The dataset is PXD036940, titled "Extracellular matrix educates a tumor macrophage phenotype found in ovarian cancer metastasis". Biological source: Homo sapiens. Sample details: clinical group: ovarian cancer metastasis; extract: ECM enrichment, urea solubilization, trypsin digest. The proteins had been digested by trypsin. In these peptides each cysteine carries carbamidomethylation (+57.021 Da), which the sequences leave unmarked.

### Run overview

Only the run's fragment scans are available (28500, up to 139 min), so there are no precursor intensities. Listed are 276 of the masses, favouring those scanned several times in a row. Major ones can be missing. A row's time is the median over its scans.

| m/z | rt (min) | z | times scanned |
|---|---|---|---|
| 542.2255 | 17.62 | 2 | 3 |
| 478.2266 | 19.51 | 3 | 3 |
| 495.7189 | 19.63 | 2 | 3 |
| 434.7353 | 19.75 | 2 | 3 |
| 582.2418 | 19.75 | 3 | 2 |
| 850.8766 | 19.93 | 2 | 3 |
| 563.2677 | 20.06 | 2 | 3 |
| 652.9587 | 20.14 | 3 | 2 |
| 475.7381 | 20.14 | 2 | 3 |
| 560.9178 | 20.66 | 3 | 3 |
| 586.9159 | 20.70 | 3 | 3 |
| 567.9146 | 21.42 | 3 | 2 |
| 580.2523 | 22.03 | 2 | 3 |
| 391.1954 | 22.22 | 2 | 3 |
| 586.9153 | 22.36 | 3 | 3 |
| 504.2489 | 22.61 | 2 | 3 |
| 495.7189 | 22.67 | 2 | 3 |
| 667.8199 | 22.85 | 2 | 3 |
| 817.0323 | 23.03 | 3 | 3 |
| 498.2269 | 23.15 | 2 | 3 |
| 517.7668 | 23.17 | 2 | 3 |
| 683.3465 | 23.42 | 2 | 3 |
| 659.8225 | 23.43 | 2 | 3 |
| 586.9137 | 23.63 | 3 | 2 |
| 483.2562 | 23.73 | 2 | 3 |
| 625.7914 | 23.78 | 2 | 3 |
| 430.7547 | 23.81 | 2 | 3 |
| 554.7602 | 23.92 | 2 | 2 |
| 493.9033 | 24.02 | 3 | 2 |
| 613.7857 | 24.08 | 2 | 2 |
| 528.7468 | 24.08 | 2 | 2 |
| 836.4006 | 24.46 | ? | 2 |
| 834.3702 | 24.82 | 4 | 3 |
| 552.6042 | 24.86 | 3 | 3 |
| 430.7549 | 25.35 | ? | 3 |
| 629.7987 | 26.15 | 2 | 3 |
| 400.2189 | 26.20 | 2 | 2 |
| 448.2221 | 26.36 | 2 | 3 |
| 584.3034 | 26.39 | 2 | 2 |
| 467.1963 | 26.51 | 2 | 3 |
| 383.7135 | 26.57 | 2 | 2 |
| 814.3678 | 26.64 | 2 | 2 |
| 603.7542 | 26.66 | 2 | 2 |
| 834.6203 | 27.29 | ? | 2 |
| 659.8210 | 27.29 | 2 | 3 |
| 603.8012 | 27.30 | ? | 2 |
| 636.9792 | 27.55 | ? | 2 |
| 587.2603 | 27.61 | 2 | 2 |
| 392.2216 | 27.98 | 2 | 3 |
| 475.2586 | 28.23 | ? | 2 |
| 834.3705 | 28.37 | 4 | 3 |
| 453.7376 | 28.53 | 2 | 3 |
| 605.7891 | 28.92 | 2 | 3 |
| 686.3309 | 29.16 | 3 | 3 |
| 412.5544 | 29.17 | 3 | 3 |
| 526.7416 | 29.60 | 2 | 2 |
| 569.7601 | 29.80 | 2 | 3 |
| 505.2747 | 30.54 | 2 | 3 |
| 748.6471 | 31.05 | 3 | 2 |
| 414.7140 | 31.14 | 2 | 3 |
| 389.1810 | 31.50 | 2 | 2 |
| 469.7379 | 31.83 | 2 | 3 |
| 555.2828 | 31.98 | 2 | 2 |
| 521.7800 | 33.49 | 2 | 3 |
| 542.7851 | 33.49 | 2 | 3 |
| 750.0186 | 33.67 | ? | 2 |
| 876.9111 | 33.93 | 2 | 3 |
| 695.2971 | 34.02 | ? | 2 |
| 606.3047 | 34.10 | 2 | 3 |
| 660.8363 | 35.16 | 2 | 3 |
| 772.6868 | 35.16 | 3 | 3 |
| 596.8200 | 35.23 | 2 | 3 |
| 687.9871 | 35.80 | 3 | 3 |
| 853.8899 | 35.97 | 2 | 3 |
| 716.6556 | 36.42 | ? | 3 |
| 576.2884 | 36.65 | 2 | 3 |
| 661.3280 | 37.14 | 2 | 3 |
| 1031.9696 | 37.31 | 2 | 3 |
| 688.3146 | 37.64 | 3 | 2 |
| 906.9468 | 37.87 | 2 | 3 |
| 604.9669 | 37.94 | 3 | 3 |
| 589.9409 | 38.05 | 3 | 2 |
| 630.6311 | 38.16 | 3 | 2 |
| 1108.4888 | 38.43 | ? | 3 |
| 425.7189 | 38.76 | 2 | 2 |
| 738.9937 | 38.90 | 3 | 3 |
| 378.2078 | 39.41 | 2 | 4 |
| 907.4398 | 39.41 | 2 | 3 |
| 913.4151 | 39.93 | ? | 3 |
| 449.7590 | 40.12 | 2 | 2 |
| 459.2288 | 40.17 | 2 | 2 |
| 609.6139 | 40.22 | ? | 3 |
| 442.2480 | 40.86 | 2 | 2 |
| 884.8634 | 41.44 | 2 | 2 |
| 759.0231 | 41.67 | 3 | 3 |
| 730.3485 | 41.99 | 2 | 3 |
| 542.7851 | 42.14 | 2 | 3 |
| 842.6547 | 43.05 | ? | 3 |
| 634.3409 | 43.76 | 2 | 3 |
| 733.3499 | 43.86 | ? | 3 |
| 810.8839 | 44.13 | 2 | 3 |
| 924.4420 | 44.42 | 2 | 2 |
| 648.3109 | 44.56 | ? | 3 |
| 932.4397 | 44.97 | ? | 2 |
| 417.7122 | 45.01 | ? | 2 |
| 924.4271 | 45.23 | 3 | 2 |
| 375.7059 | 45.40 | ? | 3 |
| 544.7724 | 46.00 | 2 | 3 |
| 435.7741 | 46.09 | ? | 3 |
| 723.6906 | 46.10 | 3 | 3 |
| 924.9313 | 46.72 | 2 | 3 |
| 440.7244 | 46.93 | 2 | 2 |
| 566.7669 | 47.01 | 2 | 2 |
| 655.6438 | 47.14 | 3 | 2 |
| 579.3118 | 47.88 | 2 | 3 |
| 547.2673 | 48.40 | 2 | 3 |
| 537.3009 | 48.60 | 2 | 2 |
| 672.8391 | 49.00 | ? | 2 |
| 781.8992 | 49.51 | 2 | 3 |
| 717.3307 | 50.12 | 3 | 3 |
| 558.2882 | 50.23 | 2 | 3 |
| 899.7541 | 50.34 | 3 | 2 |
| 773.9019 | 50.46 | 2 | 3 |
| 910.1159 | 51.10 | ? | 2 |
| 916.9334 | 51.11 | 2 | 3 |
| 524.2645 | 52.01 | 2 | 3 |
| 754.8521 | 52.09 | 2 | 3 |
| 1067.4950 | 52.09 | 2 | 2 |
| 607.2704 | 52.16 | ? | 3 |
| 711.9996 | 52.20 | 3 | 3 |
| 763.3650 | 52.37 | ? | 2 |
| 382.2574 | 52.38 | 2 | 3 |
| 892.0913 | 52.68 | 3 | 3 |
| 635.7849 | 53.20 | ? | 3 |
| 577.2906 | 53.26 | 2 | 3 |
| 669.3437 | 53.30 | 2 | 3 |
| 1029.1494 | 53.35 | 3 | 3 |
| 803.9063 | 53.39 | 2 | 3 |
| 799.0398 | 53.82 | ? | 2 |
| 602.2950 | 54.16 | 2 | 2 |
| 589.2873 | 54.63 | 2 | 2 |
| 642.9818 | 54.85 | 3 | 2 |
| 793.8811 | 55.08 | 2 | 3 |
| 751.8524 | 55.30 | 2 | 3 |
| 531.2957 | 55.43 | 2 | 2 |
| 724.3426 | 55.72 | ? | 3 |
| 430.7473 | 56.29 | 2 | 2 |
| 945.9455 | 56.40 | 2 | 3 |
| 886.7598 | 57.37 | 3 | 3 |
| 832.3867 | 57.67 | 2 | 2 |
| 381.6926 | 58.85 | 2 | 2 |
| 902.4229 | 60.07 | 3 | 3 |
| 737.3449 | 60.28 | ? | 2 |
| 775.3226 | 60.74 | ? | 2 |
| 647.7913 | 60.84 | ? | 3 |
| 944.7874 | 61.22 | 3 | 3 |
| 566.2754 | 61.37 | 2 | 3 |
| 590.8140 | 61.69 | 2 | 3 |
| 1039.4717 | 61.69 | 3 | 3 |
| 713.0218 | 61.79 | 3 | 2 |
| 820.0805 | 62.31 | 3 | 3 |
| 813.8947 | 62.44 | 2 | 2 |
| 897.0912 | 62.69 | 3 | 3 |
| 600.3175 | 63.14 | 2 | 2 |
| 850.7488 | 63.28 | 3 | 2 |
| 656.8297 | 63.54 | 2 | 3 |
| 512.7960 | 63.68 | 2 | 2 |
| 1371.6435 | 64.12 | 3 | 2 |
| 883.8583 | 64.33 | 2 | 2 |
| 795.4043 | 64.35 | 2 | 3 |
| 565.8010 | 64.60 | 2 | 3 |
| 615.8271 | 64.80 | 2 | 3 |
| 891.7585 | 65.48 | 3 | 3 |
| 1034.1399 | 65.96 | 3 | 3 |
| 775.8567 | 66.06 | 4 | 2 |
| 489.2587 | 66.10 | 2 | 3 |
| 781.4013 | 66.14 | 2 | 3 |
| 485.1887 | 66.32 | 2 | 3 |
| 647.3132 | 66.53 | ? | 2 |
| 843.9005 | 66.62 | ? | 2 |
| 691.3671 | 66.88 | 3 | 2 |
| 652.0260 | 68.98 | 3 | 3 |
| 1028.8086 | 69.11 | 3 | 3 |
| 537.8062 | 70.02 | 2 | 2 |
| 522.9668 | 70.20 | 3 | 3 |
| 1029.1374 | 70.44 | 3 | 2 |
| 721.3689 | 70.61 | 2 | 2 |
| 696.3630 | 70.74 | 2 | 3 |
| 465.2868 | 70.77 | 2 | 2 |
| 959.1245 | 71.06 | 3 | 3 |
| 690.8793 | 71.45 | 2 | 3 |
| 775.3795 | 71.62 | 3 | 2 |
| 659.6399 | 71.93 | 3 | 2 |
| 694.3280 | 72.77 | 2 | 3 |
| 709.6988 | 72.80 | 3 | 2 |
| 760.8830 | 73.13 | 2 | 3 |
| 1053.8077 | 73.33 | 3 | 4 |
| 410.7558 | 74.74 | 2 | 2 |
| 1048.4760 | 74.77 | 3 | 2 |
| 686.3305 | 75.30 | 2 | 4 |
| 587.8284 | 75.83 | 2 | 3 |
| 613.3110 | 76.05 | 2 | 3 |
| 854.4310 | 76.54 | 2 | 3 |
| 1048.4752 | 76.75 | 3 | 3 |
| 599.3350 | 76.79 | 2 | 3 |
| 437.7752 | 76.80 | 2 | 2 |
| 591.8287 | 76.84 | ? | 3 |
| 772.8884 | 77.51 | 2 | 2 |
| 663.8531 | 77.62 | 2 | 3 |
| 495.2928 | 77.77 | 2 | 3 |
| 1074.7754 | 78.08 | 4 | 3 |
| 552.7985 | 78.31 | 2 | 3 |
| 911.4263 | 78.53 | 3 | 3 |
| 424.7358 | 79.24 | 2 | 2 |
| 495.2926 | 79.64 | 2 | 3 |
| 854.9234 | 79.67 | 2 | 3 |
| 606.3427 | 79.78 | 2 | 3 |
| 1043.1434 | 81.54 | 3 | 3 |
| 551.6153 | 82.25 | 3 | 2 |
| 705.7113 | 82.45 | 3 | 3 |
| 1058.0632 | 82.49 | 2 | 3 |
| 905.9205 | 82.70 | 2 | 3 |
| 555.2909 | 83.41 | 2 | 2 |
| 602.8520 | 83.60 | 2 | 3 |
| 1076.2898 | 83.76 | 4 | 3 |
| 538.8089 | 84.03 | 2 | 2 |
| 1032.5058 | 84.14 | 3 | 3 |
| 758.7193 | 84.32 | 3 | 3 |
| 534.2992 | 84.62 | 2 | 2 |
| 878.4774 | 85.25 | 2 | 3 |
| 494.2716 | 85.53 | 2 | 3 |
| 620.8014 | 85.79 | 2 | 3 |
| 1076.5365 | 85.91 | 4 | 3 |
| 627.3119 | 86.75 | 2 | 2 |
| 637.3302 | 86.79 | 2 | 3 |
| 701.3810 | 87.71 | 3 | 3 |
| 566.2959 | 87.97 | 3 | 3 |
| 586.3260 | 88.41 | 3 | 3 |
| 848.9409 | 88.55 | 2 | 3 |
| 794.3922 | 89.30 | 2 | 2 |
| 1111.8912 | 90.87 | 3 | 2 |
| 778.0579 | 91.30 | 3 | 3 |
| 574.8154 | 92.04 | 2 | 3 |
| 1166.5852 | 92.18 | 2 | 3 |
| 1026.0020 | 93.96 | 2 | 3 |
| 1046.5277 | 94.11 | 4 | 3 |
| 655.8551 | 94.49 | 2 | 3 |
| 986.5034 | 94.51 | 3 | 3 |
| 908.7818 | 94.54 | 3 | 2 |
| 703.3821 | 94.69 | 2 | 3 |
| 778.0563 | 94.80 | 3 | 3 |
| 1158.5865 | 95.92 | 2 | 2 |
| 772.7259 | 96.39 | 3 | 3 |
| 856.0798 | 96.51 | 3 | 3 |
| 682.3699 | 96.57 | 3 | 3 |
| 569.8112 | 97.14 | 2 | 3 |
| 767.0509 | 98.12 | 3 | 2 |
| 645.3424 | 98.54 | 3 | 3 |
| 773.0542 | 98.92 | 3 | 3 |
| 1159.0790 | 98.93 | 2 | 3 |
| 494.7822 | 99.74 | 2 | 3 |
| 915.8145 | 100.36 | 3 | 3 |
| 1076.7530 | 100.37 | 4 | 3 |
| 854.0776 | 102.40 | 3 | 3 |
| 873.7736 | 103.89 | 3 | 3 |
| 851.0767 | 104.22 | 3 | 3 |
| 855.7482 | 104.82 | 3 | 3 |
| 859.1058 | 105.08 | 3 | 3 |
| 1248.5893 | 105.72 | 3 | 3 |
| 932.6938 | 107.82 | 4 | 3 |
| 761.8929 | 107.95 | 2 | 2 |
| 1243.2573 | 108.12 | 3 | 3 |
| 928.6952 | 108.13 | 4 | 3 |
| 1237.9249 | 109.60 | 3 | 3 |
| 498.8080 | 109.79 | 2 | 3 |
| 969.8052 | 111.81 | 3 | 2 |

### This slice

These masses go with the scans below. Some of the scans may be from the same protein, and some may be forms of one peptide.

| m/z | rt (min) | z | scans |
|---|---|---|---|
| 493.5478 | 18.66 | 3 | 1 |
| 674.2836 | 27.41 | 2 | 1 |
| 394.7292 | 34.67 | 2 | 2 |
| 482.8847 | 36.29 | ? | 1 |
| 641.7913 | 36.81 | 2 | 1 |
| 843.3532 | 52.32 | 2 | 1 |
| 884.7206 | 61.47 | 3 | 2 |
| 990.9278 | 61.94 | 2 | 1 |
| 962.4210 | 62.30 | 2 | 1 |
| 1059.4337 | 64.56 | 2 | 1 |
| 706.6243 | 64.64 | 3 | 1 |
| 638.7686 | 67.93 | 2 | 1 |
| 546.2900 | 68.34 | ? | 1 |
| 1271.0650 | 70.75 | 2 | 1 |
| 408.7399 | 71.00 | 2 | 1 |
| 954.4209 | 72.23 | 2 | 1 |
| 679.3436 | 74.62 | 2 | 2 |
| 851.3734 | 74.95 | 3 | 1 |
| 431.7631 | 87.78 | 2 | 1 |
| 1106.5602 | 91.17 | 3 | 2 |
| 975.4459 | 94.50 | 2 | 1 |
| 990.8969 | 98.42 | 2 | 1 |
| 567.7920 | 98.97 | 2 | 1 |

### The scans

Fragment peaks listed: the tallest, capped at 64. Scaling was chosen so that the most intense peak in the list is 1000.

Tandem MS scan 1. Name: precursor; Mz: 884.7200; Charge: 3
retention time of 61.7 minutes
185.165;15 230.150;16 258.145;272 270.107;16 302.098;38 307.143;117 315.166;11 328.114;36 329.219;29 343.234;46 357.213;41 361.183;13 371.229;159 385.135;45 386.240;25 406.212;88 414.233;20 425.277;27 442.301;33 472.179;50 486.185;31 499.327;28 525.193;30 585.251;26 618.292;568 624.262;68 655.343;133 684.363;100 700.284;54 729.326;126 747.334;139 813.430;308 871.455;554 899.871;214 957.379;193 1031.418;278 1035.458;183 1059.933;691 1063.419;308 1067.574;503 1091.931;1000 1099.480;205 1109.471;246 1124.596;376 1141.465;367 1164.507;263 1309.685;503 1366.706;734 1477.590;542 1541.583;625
Annotated peaks: a3 = 230.150 | b3 = 258.145 | internal GPD = 270.107 | y2 = 307.143 | internal PDD = 328.114 | a4 = 343.234 | b4 = 371.229 | internal GPDD = 385.135 | y3 = 406.212 | internal PDDSA = 486.185 | internal PDDSAV = 585.251 | y5 = 618.292 | y6-18 = 729.326 | y6 = 747.334 | y15^2 = 899.871 | y16^2 = 957.379 | y18-64^2 = 1031.418 | y8 = 1035.458 | y19-64^2 = 1059.933 | y18^2 = 1063.419 | y19^2 = 1091.931 | y20-64^2 = 1109.471 | y20^2 = 1141.465 | y9 = 1164.507 | y12-64 = 1477.590 | y12 = 1541.583
Call: SGIIVGPDDSAVDM(ox)DECKEPDVCK
How sure: 99%
From: Fibrillin-1 (FBN1, P35555)

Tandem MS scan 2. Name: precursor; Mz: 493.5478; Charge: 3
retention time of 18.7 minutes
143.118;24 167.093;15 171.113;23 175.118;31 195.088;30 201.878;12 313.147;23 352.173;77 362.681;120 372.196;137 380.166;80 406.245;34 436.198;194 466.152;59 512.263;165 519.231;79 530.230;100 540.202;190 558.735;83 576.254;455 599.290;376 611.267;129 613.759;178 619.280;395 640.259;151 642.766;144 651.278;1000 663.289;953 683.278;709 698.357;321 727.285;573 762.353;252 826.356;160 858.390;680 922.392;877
Annotated peaks: a2 = 143.118 | b2 = 171.113 | y1 = 175.118 | internal GQGH = 380.166 | b10^2 = 530.230 | b11^2 = 558.735 | y6 = 640.259 | y13^2 = 683.278 | y7 = 727.285 | y8 = 826.356
Call: IGQGHCVSGM(diox)GMGR
How sure: 80%
Also possible: IGQGHCVSGMGM(diox)GR (prob. 5%)
From: Fibrillin-1 (FBN1, P35555)

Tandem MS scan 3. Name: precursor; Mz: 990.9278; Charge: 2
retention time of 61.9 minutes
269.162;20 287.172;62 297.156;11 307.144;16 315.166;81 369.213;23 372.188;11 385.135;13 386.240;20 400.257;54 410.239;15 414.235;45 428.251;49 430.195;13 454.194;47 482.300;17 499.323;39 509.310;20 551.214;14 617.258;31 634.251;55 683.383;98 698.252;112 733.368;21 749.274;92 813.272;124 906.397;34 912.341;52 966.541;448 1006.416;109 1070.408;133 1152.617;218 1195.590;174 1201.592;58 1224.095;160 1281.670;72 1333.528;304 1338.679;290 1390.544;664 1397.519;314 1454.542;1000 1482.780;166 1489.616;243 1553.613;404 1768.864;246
Annotated peaks: a4 = 287.172 | b4-18 = 297.156 | y2 = 307.144 | b4 = 315.166 | internal GPDD = 385.135 | a5 = 400.257 | b5-18 = 410.239 | b5 = 428.251 | b6-18 = 509.310 | y4 = 551.214 | y5-64 = 634.251 | y5 = 698.252 | y6-64 = 749.274 | y6 = 813.272 | y7 = 912.341 | y9-64 = 1006.416 | y9 = 1070.408 | y12-64 = 1333.528 | y13-64 = 1390.544 | y12 = 1397.519 | y13 = 1454.542 | y14-64 = 1489.616 | y14 = 1553.613
Call: GSGIIVGPDDSAVDM(ox)DECK
How sure: 99%
From: Fibrillin-1 (FBN1, P35555)

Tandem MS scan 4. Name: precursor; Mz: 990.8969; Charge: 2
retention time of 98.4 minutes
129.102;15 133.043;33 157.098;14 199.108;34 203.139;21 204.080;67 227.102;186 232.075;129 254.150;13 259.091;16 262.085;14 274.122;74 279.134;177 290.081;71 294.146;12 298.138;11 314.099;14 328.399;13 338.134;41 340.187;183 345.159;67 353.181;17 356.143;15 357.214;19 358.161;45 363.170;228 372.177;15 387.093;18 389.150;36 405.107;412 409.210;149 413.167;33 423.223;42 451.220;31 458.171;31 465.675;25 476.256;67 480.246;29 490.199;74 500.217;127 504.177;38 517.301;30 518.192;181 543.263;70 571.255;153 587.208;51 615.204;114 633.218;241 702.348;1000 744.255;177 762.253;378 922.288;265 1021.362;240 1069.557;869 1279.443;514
Annotated peaks: a1 = 133.043 | internal EP-28 = 199.108 | y2 = 203.139 | internal CA-28 = 204.080 | internal EP = 227.102 | internal CA = 232.075 | internal EE = 259.091 | a2 = 262.085 | internal IC = 274.122 | b2 = 290.081 | internal EEP-18 = 338.134 | internal PEI = 340.187 | y3-18 = 345.159 | internal EEP = 356.143 | internal EDI = 358.161 | y3 = 363.170 | b3-18 = 387.093 | internal ECV = 389.150 | b3 = 405.107 | y4 = 476.256 | a4 = 490.199 | internal PEIC = 500.217 | internal DECV = 504.177 | b4 = 518.192 | internal PEICA = 571.255 | b5-18 = 615.204 | b5 = 633.218 | y6 = 702.348 | b6-18 = 744.255 | b6 = 762.253 | b7 = 922.288 | b8 = 1021.362 | b10 = 1279.443
Call: CEDIDECVEEPEICAL
How sure: 99%
From: Fibrillin-1 (FBN1, P35555)

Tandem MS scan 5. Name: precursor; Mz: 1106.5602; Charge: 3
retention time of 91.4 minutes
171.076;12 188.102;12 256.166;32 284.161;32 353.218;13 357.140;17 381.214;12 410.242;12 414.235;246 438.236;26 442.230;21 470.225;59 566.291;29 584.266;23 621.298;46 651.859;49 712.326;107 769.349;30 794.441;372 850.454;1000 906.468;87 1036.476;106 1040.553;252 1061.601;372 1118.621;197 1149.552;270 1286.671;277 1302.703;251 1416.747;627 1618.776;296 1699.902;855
Annotated peaks: internal P(ox)G = 171.076 | y3-17 = 284.161 | b4 = 357.140 | internal P(ox)PGI = 381.214 | y4 = 414.235 | internal PGIP(ox)G = 438.236 | a5 = 442.230 | b5 = 470.225 | internal P(ox)GDQGL = 584.266 | y14^2 = 651.859 | y8 = 794.441 | y19^2 = 850.454 | y23^2 = 1040.553 | y11 = 1061.601 | y12 = 1118.621 | y14 = 1302.703 | y16 = 1416.747 | b17 = 1618.776 | y19 = 1699.902
Call: GEP(ox)GIP(ox)GDQGLQGP(ox)PGIP(ox)GIGGPSGPIGPP(ox)GIP(ox)GPK
How sure: 20%
Also possible: GEP(ox)GIP(ox)GDQGLQGPP(ox)GIP(ox)GIGGPSGPIGP(ox)PGIP(ox)GPK (prob. 20%)
From: Collagen alpha-1(VIII) chain (COL8A1, P27658), if the peptide is right

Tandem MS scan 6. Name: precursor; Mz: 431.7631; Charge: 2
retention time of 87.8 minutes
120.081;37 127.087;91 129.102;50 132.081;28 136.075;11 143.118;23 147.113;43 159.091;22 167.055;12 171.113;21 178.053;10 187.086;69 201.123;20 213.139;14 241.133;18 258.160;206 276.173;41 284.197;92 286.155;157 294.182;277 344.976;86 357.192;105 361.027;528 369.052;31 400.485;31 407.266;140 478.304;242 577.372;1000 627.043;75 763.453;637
Annotated peaks: imm F = 120.081 | y1-18 = 129.102 | internal VA-28 = 143.118 | y1 = 147.113 | imm W = 159.091 | internal VA = 171.113 | a2 = 258.160 | y2-18 = 276.173 | internal VAL = 284.197 | b2 = 286.155 | y2 = 294.182 | internal WVA = 357.192 | y3 = 407.266 | y4 = 478.304 | y5 = 577.372 | y6 = 763.453
Call: VWVALFK
How sure: 99%
From: Collagen alpha-1(VIII) chain (COL8A1, P27658)

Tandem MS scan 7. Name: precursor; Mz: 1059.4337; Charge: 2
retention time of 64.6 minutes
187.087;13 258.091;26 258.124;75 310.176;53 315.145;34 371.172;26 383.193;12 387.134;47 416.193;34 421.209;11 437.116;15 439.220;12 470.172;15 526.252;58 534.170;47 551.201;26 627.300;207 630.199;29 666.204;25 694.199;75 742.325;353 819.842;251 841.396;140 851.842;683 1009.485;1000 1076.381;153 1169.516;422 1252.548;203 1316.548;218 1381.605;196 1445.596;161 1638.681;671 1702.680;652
Annotated peaks: internal PC = 258.091 | b2 = 258.124 | y2 = 310.176 | b3 = 315.145 | internal PAVN(deam) = 383.193 | internal PCE = 387.134 | b4 = 416.193 | y3-18 = 421.209 | internal CEM(ox) = 437.116 | y3 = 439.220 | y4 = 526.252 | internal PCEM(ox) = 534.170 | y5 = 627.300 | internal PCEM(ox)C = 694.199 | y6 = 742.325 | y14-64^2 = 819.842 | y7 = 841.396 | y14^2 = 851.842 | y9 = 1009.485 | y10 = 1169.516 | y11-64 = 1252.548 | y11 = 1316.548 | y12 = 1445.596 | y14-64 = 1638.681 | y14 = 1702.680
Call: AWGTPCEM(ox)CPAVN(deam)TSEYK
How sure: 99%
From: Fibrillin-1 (FBN1, P35555)

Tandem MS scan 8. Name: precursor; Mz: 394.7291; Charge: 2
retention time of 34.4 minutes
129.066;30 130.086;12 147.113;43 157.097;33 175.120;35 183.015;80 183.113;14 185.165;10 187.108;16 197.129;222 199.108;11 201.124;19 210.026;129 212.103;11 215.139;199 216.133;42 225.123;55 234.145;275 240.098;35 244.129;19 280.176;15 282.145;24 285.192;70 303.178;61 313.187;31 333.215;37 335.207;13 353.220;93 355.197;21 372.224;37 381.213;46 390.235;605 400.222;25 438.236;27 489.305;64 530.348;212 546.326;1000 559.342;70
Annotated peaks: y1-17 = 130.086 | y1 = 147.113 | internal GV = 157.097 | y4-17^2 = 187.108 | a2 = 215.139 | y2-18 = 216.133 | b2-18 = 225.123 | y2 = 234.145 | internal GVS = 244.129 | b3-18 = 282.145 | internal GVGV = 313.187 | y3 = 333.215 | y4-18 = 372.224 | b4-18 = 381.213 | y4 = 390.235 | b5-18 = 438.236 | y5 = 489.305 | y6 = 546.326
Call: EIGVGVSK
How sure: 99%
From: Fibrillin-1 (FBN1, P35555)

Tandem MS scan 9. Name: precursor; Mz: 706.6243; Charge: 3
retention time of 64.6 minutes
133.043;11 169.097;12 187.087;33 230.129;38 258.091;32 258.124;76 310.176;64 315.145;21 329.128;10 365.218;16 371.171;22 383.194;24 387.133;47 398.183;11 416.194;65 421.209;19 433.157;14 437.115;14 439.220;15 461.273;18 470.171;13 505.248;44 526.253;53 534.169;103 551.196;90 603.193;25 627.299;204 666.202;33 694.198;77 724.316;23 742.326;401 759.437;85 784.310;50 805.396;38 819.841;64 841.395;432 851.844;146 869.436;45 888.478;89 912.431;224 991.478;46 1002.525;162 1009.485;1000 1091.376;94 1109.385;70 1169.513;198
The same neutral mass as scan 7, at another charge and at about the same time. A modification may sit on another residue here, which would move the fragments between the two sites. Shared peaks include scan 7's y3, y4, y5, y6, y7, y9, y10 and y14^2.
Annotated peaks: imm C(cam) = 133.043 | internal PA = 169.097 | a2 = 230.129 | internal CP = 258.091 | b2 = 258.124 | y2 = 310.176 | b3 = 315.145 | internal CPA = 329.128 | internal PAVN(deam) = 383.194 | b4-18 = 398.183 | b4 = 416.194 | y3-18 = 421.209 | internal N(deam)TSE = 433.157 | y3 = 439.220 | y9^2 = 505.248 | y4 = 526.253 | internal P(ox)CEM = 534.169 | y5 = 627.299 | internal P(ox)CEMC = 694.198 | y6-18 = 724.316 | y6 = 742.326 | y7 = 841.395 | y14^2 = 851.844 | y8 = 912.431 | y9-18 = 991.478 | y9 = 1009.485 | b9-18 = 1091.376 | b9 = 1109.385 | y10 = 1169.513
Call: AWGTP(ox)CEMCPAVN(deam)TSEYK
How sure: 55%
Also possible: AWGTPCEM(ox)CPAVN(deam)TSEYK (prob. 45%)
From: Fibrillin-1 (FBN1, P35555)

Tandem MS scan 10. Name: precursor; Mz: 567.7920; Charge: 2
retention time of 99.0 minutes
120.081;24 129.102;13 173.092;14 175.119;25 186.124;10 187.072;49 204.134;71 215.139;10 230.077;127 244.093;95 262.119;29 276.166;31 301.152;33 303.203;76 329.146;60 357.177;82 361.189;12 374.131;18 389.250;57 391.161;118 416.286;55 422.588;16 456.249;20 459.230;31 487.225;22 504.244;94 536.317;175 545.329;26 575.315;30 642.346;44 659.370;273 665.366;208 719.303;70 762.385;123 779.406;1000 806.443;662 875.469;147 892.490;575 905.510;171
Annotated peaks: imm F = 120.081 | y1-18 = 129.102 | y2-18 = 186.124 | y2 = 204.134 | b2 = 230.077 | a3 = 301.152 | y3 = 303.203 | b3 = 329.146 | internal NEL = 357.177 | internal VFN = 361.189 | internal FNE = 391.161 | y4 = 416.286 | internal NELV = 456.249 | internal FNEL = 504.244 | y5 = 545.329 | y6-17 = 642.346 | y6 = 659.370 | b6 = 719.303 | y7 = 806.443 | y8 = 905.510
Call: (carb)-GEVFNELVGK
How sure: 85%
From: Integrin beta-1 (ITGB1, P05556)

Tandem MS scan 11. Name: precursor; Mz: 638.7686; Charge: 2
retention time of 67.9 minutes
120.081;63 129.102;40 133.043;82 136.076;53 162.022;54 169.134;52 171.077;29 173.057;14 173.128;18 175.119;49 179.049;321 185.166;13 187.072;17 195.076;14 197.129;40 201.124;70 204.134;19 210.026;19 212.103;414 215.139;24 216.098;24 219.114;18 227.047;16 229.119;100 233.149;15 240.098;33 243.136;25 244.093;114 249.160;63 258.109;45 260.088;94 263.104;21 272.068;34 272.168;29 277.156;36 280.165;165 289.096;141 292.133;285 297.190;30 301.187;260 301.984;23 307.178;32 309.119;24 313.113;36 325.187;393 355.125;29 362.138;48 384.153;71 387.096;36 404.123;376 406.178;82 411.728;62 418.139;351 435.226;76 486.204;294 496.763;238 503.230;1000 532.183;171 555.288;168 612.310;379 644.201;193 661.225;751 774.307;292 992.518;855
Annotated peaks: imm C(cam) = 133.043 | y1 = 179.049 | internal PN = 212.103 | internal EI-28 = 215.139 | a2 = 216.098 | internal QE-18 = 240.098 | internal EI = 243.136 | b2 = 244.093 | internal QE = 258.109 | internal CQ = 289.096 | y2 = 292.133 | internal IPN = 325.187 | b3-17 = 387.096 | b3 = 404.123 | y3 = 406.178 | internal ECQ = 418.139 | y4-17 = 486.204 | y4 = 503.230 | b4 = 532.183 | b5-17 = 644.201 | b5 = 661.225 | b6 = 774.307
Call: NECQEIPNIC
How sure: 99%
From: Fibrillin-1 (FBN1, P35555)

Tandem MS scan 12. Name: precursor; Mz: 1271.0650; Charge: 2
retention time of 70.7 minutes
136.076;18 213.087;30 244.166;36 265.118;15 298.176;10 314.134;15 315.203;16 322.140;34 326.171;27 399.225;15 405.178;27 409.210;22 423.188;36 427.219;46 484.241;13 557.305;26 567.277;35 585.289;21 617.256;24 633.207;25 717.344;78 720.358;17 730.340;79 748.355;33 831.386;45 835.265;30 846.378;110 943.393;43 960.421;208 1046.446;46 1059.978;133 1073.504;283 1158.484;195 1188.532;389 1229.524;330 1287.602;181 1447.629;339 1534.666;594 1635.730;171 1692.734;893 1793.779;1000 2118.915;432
Annotated peaks: imm Y = 136.076 | internal PD = 213.087 | y2 = 244.166 | internal YT = 265.118 | y3-17 = 298.176 | internal TPD = 314.134 | y3 = 315.203 | b3 = 322.140 | internal PDI = 326.171 | b4-18 = 405.178 | b4 = 423.188 | internal TPDI = 427.219 | internal PDITG = 484.241 | y5 = 557.305 | internal PDITGT = 585.289 | b6-18 = 617.256 | a7 = 720.358 | b7-18 = 730.340 | b7 = 748.355 | b8-18 = 831.386 | y7 = 846.378 | y8-17 = 943.393 | y8 = 960.421 | y19^2 = 1059.978 | y9 = 1073.504 | y10 = 1188.532 | y11 = 1287.602 | y12 = 1447.629 | y13 = 1534.666 | y15 = 1692.734 | y16 = 1793.779
Call: TGYTPDITGTSCVDLNECNQAPK
How sure: 99%
From: Fibrillin-1 (FBN1, P35555)

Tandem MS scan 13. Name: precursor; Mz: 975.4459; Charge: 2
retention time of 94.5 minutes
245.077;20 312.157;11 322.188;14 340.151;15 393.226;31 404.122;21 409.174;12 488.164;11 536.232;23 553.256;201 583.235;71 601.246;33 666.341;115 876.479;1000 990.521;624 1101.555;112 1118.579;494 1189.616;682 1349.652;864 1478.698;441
Annotated peaks: b2 = 245.077 | y2 = 322.188 | b3-18 = 340.151 | y3 = 393.226 | internal NEC = 404.122 | y4-17 = 536.232 | y4 = 553.256 | b5-18 = 583.235 | b5 = 601.246 | y5 = 666.341 | y7 = 876.479 | y8 = 990.521 | y9-17 = 1101.555 | y9 = 1118.579 | y10 = 1189.616 | y11 = 1349.652 | y12 = 1478.698
Call: EDINECAQNPLLCAFR
How sure: 99%
From: Fibrillin-1 (FBN1, P35555) (or a close relative)

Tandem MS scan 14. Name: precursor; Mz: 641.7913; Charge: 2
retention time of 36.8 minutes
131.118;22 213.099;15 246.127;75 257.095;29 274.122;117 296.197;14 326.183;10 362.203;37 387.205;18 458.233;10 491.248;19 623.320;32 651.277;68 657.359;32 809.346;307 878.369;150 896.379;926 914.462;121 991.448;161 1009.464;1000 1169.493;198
Annotated peaks: a2 = 246.127 | b2 = 274.122 | y3 = 362.203 | b3 = 387.205 | y4 = 491.248 | y5 = 651.277 | y7 = 809.346 | y8-18 = 878.369 | y8 = 896.379 | y9-18 = 991.448 | y9 = 1009.464 | y10 = 1169.493
Call: ICLSGTCENTK
How sure: 99%
From: Fibrillin-1 (FBN1, P35555)

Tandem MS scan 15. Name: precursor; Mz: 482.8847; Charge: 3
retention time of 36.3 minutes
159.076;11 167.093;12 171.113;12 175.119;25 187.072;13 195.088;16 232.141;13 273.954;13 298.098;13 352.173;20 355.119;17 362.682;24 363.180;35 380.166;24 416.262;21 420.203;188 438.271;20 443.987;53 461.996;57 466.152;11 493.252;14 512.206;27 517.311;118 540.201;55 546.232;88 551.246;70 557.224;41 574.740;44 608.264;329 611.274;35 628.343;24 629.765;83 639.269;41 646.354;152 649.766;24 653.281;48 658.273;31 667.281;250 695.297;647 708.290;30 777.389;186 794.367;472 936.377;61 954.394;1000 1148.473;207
Annotated peaks: internal GH-28 = 167.093 | b2 = 171.113 | y1 = 175.119 | internal GH = 195.088 | y2 = 232.141 | internal HC = 298.098 | internal GHC = 355.119 | y3 = 363.180 | internal GQGH = 380.166 | y4 = 420.203 | b5 = 493.252 | y10^2 = 546.232 | y5 = 551.246 | y11^2 = 574.740 | y6 = 608.264 | y12-18^2 = 629.765 | b6 = 653.281 | y13-18^2 = 658.273 | y13^2 = 667.281 | y7 = 695.297 | y8 = 794.367 | y9-18 = 936.377 | y9 = 954.394 | y11 = 1148.473
Call: IGQGHCVSGMGMGR
How sure: 99%
From: Fibrillin-1 (FBN1, P35555)

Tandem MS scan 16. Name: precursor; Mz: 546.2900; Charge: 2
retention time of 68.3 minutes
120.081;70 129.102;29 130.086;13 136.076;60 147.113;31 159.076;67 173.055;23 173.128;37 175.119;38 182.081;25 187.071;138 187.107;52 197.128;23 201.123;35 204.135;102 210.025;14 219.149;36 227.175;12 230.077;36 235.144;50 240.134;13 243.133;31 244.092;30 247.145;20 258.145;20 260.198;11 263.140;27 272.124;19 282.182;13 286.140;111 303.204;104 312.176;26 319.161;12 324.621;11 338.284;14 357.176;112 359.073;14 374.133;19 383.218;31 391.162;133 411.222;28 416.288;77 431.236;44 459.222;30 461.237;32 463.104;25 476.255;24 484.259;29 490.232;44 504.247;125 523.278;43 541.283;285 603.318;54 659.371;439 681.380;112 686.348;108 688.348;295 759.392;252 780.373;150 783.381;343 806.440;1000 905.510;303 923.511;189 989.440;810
Compared with scan 10, this peptide measures about 43.00 Da lighter. Shared peaks include scan 10's y2, y3, y4, y6, y7 and y8. Shifted by that mass: scan 10's b2 to 187.071, b3 to 286.140.
Annotated peaks: imm F = 120.081 | y1-18 = 129.102 | y1-17 = 130.086 | y1 = 147.113 | a2 = 159.076 | b2 = 187.071 | y2-17 = 187.107 | y2 = 204.135 | a3 = 258.145 | b3 = 286.140 | y3 = 303.204 | internal NEL = 357.176 | internal FNE = 391.162 | y4 = 416.288 | internal EVFN = 490.232 | internal FNEL = 504.247 | y6 = 659.371 | y7 = 806.440 | y8 = 905.510
Call: GEVFNELVGK
How sure: 99%
From: Integrin beta-1 (ITGB1, P05556)

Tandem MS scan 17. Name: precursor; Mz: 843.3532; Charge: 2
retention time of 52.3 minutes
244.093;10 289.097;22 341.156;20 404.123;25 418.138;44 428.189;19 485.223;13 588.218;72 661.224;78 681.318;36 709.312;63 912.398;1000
Relative to scan 11, the neutral mass is about 409.17 Da heavier. The peaks in common include scan 11's b2, b3 and b5. Shifted by that mass: that scan's y1 to 588.218 (y5 here), y4 to 912.398 (y8 here).
Annotated peaks: b2 = 244.093 | internal CQ = 289.097 | y3 = 341.156 | b3 = 404.123 | internal ECQ = 418.138 | y4 = 428.189 | y5 = 588.218 | b5 = 661.224 | internal PNICSH = 709.312 | y8 = 912.398
Call: NECQEIPNICSHGQ
How sure: 99%
From: Fibrillin-1 (FBN1, P35555)

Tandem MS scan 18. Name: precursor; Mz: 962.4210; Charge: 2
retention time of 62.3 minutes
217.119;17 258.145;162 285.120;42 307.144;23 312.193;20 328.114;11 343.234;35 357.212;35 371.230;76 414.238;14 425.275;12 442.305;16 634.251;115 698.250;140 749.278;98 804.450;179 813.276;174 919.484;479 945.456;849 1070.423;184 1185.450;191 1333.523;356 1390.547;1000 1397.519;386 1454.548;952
Against scan 3, the neutral mass is about 57.01 Da lighter. Shared peaks include that scan's y2, y5, y6, y9, y12 and y13. Shifted by that mass: that scan's b4 to 258.145 (b3 here), b5 to 371.230 (b4 here).
Annotated peaks: b3 = 258.145 | y2 = 307.144 | internal PDD = 328.114 | a4 = 343.234 | b4 = 371.230 | y5-64 = 634.251 | y5 = 698.250 | y6-64 = 749.278 | y6 = 813.276 | y9 = 1070.423 | y10 = 1185.450 | y12-64 = 1333.523 | y13-64 = 1390.547 | y12 = 1397.519 | y13 = 1454.548
Call: SGIIVGPDDSAVDM(ox)DECK
How sure: 99%
From: Fibrillin-1 (FBN1, P35555)

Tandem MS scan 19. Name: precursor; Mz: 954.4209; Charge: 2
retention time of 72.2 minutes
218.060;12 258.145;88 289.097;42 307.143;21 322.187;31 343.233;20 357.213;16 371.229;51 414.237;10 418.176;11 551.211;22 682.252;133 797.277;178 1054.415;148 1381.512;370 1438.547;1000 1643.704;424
Compared with scan 18, the neutral mass is about 16.00 Da lighter. Recurring here: that scan's b3, b4 and y2. Moved by the same mass: scan 18's y5 to 682.252, y6 to 797.277, y9 to 1054.415, y12 to 1381.512, y13 to 1438.547.
Annotated peaks: b3 = 258.145 | y2 = 307.143 | a4 = 343.233 | b4 = 371.229 | y3-18 = 418.176 | y4 = 551.211 | y5 = 682.252 | y6 = 797.277 | y9 = 1054.415 | y12 = 1381.512 | y13 = 1438.547
Call: SGIIVGPDDSAVDMDECK
How sure: 99%
From: Fibrillin-1 (FBN1, P35555)

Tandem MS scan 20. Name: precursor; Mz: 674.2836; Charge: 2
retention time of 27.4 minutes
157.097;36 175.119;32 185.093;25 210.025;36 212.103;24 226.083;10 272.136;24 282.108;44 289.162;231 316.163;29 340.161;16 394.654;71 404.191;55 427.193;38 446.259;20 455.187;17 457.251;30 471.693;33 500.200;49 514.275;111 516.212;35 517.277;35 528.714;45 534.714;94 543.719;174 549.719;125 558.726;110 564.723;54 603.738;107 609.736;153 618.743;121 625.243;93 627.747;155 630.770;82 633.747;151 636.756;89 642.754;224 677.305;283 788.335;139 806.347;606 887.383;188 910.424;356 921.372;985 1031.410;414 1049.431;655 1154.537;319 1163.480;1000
Annotated peaks: a2 = 157.097 | y1 = 175.119 | b2 = 185.093 | internal PN = 212.103 | y2-17 = 272.136 | b3-17 = 282.108 | y2 = 289.162 | internal PNQ = 340.161 | y3 = 404.191 | b4 = 427.193 | internal PNQD = 455.187 | y8-18^2 = 516.212 | y4 = 517.277 | y10^2 = 630.770 | y5 = 677.305 | y6-18 = 788.335 | y6 = 806.347 | y7 = 921.372 | y8-18 = 1031.410 | y8 = 1049.431 | y9 = 1163.480
Call: SPNQDECLDNR
How sure: 99%
From: Fibrillin-1 (FBN1, P35555)

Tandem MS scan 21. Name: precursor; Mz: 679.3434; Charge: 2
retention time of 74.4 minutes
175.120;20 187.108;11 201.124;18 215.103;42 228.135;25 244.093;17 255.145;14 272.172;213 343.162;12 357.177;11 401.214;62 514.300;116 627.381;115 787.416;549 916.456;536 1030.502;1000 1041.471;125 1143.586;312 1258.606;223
Annotated peaks: y1 = 175.120 | a2 = 187.108 | b2 = 215.103 | internal IN = 228.135 | internal NE = 244.093 | y2-17 = 255.145 | y2 = 272.172 | internal DIN = 343.162 | internal INE = 357.177 | y3 = 401.214 | y4 = 514.300 | y5 = 627.381 | y6 = 787.416 | y7 = 916.456 | y8 = 1030.502 | y9 = 1143.586 | y10 = 1258.606
Call: VDINECLLEPR
How sure: 99%
From: Fibrillin-1 (FBN1, P35555)

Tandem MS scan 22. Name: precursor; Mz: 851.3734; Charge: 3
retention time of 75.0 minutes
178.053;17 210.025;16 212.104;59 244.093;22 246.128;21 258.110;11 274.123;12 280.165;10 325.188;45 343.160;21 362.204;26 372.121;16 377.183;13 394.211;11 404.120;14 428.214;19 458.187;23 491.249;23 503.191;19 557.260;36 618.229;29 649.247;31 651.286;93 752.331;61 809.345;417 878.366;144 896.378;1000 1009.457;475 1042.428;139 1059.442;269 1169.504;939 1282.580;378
Compared with scan 14, this peptide measures about 1269.53 Da heavier. Recurring here: scan 14's y3, y4, y5, y7, y8, y9 and y10.
Annotated peaks: internal NP = 212.104 | internal NE = 244.093 | y4^2 = 246.128 | internal IC = 274.123 | internal LNP = 325.188 | internal VNE = 343.160 | y3 = 362.204 | b4 = 428.214 | internal DVNE = 458.187 | y4 = 491.249 | internal VNEC = 503.191 | b5 = 557.260 | y5 = 651.286 | y6 = 752.331 | y7 = 809.345 | y8-18 = 878.366 | y8 = 896.378 | y9 = 1009.457 | b9-17 = 1042.428 | b9 = 1059.442 | y10 = 1169.504 | y11 = 1282.580
Call: VDVNECDLNPNICLSGTCENTK
How sure: 99%
From: Fibrillin-1 (FBN1, P35555)

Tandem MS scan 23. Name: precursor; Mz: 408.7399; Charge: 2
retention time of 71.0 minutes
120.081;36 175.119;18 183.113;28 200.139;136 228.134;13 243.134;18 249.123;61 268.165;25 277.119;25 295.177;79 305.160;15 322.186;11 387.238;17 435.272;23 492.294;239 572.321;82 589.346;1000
Annotated peaks: imm F = 120.081 | y1 = 175.119 | a2 = 200.139 | b2 = 228.134 | internal LPG = 268.165 | y5^2 = 295.177 | y2-17 = 305.160 | y2 = 322.186 | y3 = 435.272 | y4 = 492.294 | y5-17 = 572.321 | y5 = 589.346
Call: NLPGLFR
How sure: 99%
From: Fibrillin-1 (FBN1, P35555)

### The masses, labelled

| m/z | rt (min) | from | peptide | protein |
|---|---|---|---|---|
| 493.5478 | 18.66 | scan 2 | IGQGHCVSGM(diox)GMGR (site uncertain) | FBN1 |
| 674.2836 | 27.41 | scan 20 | SPNQDECLDNR | FBN1 |
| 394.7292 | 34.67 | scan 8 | EIGVGVSK | FBN1 |
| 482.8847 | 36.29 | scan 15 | IGQGHCVSGMGMGR | FBN1 |
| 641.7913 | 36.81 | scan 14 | ICLSGTCENTK | FBN1 |
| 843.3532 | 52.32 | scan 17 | NECQEIPNICSHGQ | FBN1 |
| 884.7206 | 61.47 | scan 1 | SGIIVGPDDSAVDM(ox)DECKEPDVCK | FBN1 |
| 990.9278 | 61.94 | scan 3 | GSGIIVGPDDSAVDM(ox)DECK | FBN1 |
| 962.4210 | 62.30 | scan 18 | SGIIVGPDDSAVDM(ox)DECK | FBN1 |
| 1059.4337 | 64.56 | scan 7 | AWGTPCEM(ox)CPAVN(deam)TSEYK | FBN1 |
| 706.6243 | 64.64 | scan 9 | AWGTP(ox)CEMCPAVN(deam)TSEYK (site uncertain) | FBN1 |
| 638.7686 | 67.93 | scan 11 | NECQEIPNIC | FBN1 |
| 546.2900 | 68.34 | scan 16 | GEVFNELVGK | ITGB1 |
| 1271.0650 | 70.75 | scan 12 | TGYTPDITGTSCVDLNECNQAPK | FBN1 |
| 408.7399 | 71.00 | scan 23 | NLPGLFR | FBN1 |
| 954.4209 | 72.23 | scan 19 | SGIIVGPDDSAVDMDECK | FBN1 |
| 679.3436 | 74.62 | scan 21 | VDINECLLEPR | FBN1 |
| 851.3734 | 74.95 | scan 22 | VDVNECDLNPNICLSGTCENTK | FBN1 |
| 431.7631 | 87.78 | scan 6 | VWVALFK | COL8A1 |
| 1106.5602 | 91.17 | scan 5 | GEP(ox)GIP(ox)GDQGLQGP(ox)PGIP(ox)GIGGPSGPIGPP(ox)GIP(ox)GPK (only a guess) | COL8A1, if the peptide is right |
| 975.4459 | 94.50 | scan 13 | EDINECAQNPLLCAFR | FBN1 (or a close relative) |
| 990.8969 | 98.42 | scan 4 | CEDIDECVEEPEICAL | FBN1 |
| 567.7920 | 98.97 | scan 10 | (carb)-GEVFNELVGK | ITGB1 |

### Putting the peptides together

- Scans 1, 2, 3, 4, 7, 8, 9, 11, 12, 13, 14, 15, 17, 18, 19, 20, 21, 22 and 23: 16 peptides of Fibrillin-1 (FBN1, P35555). These scans cover residues 1279-1300, 1463-1469, 1552-1559, 1569-1586, 1851-1864, 1972-1982, 2011-2026, 2114-2138, 2205-2220, 2325-2335, 2431-2453 and 2681-2694 of its 2871 residues. 1 of the peptides could also come from a close relative.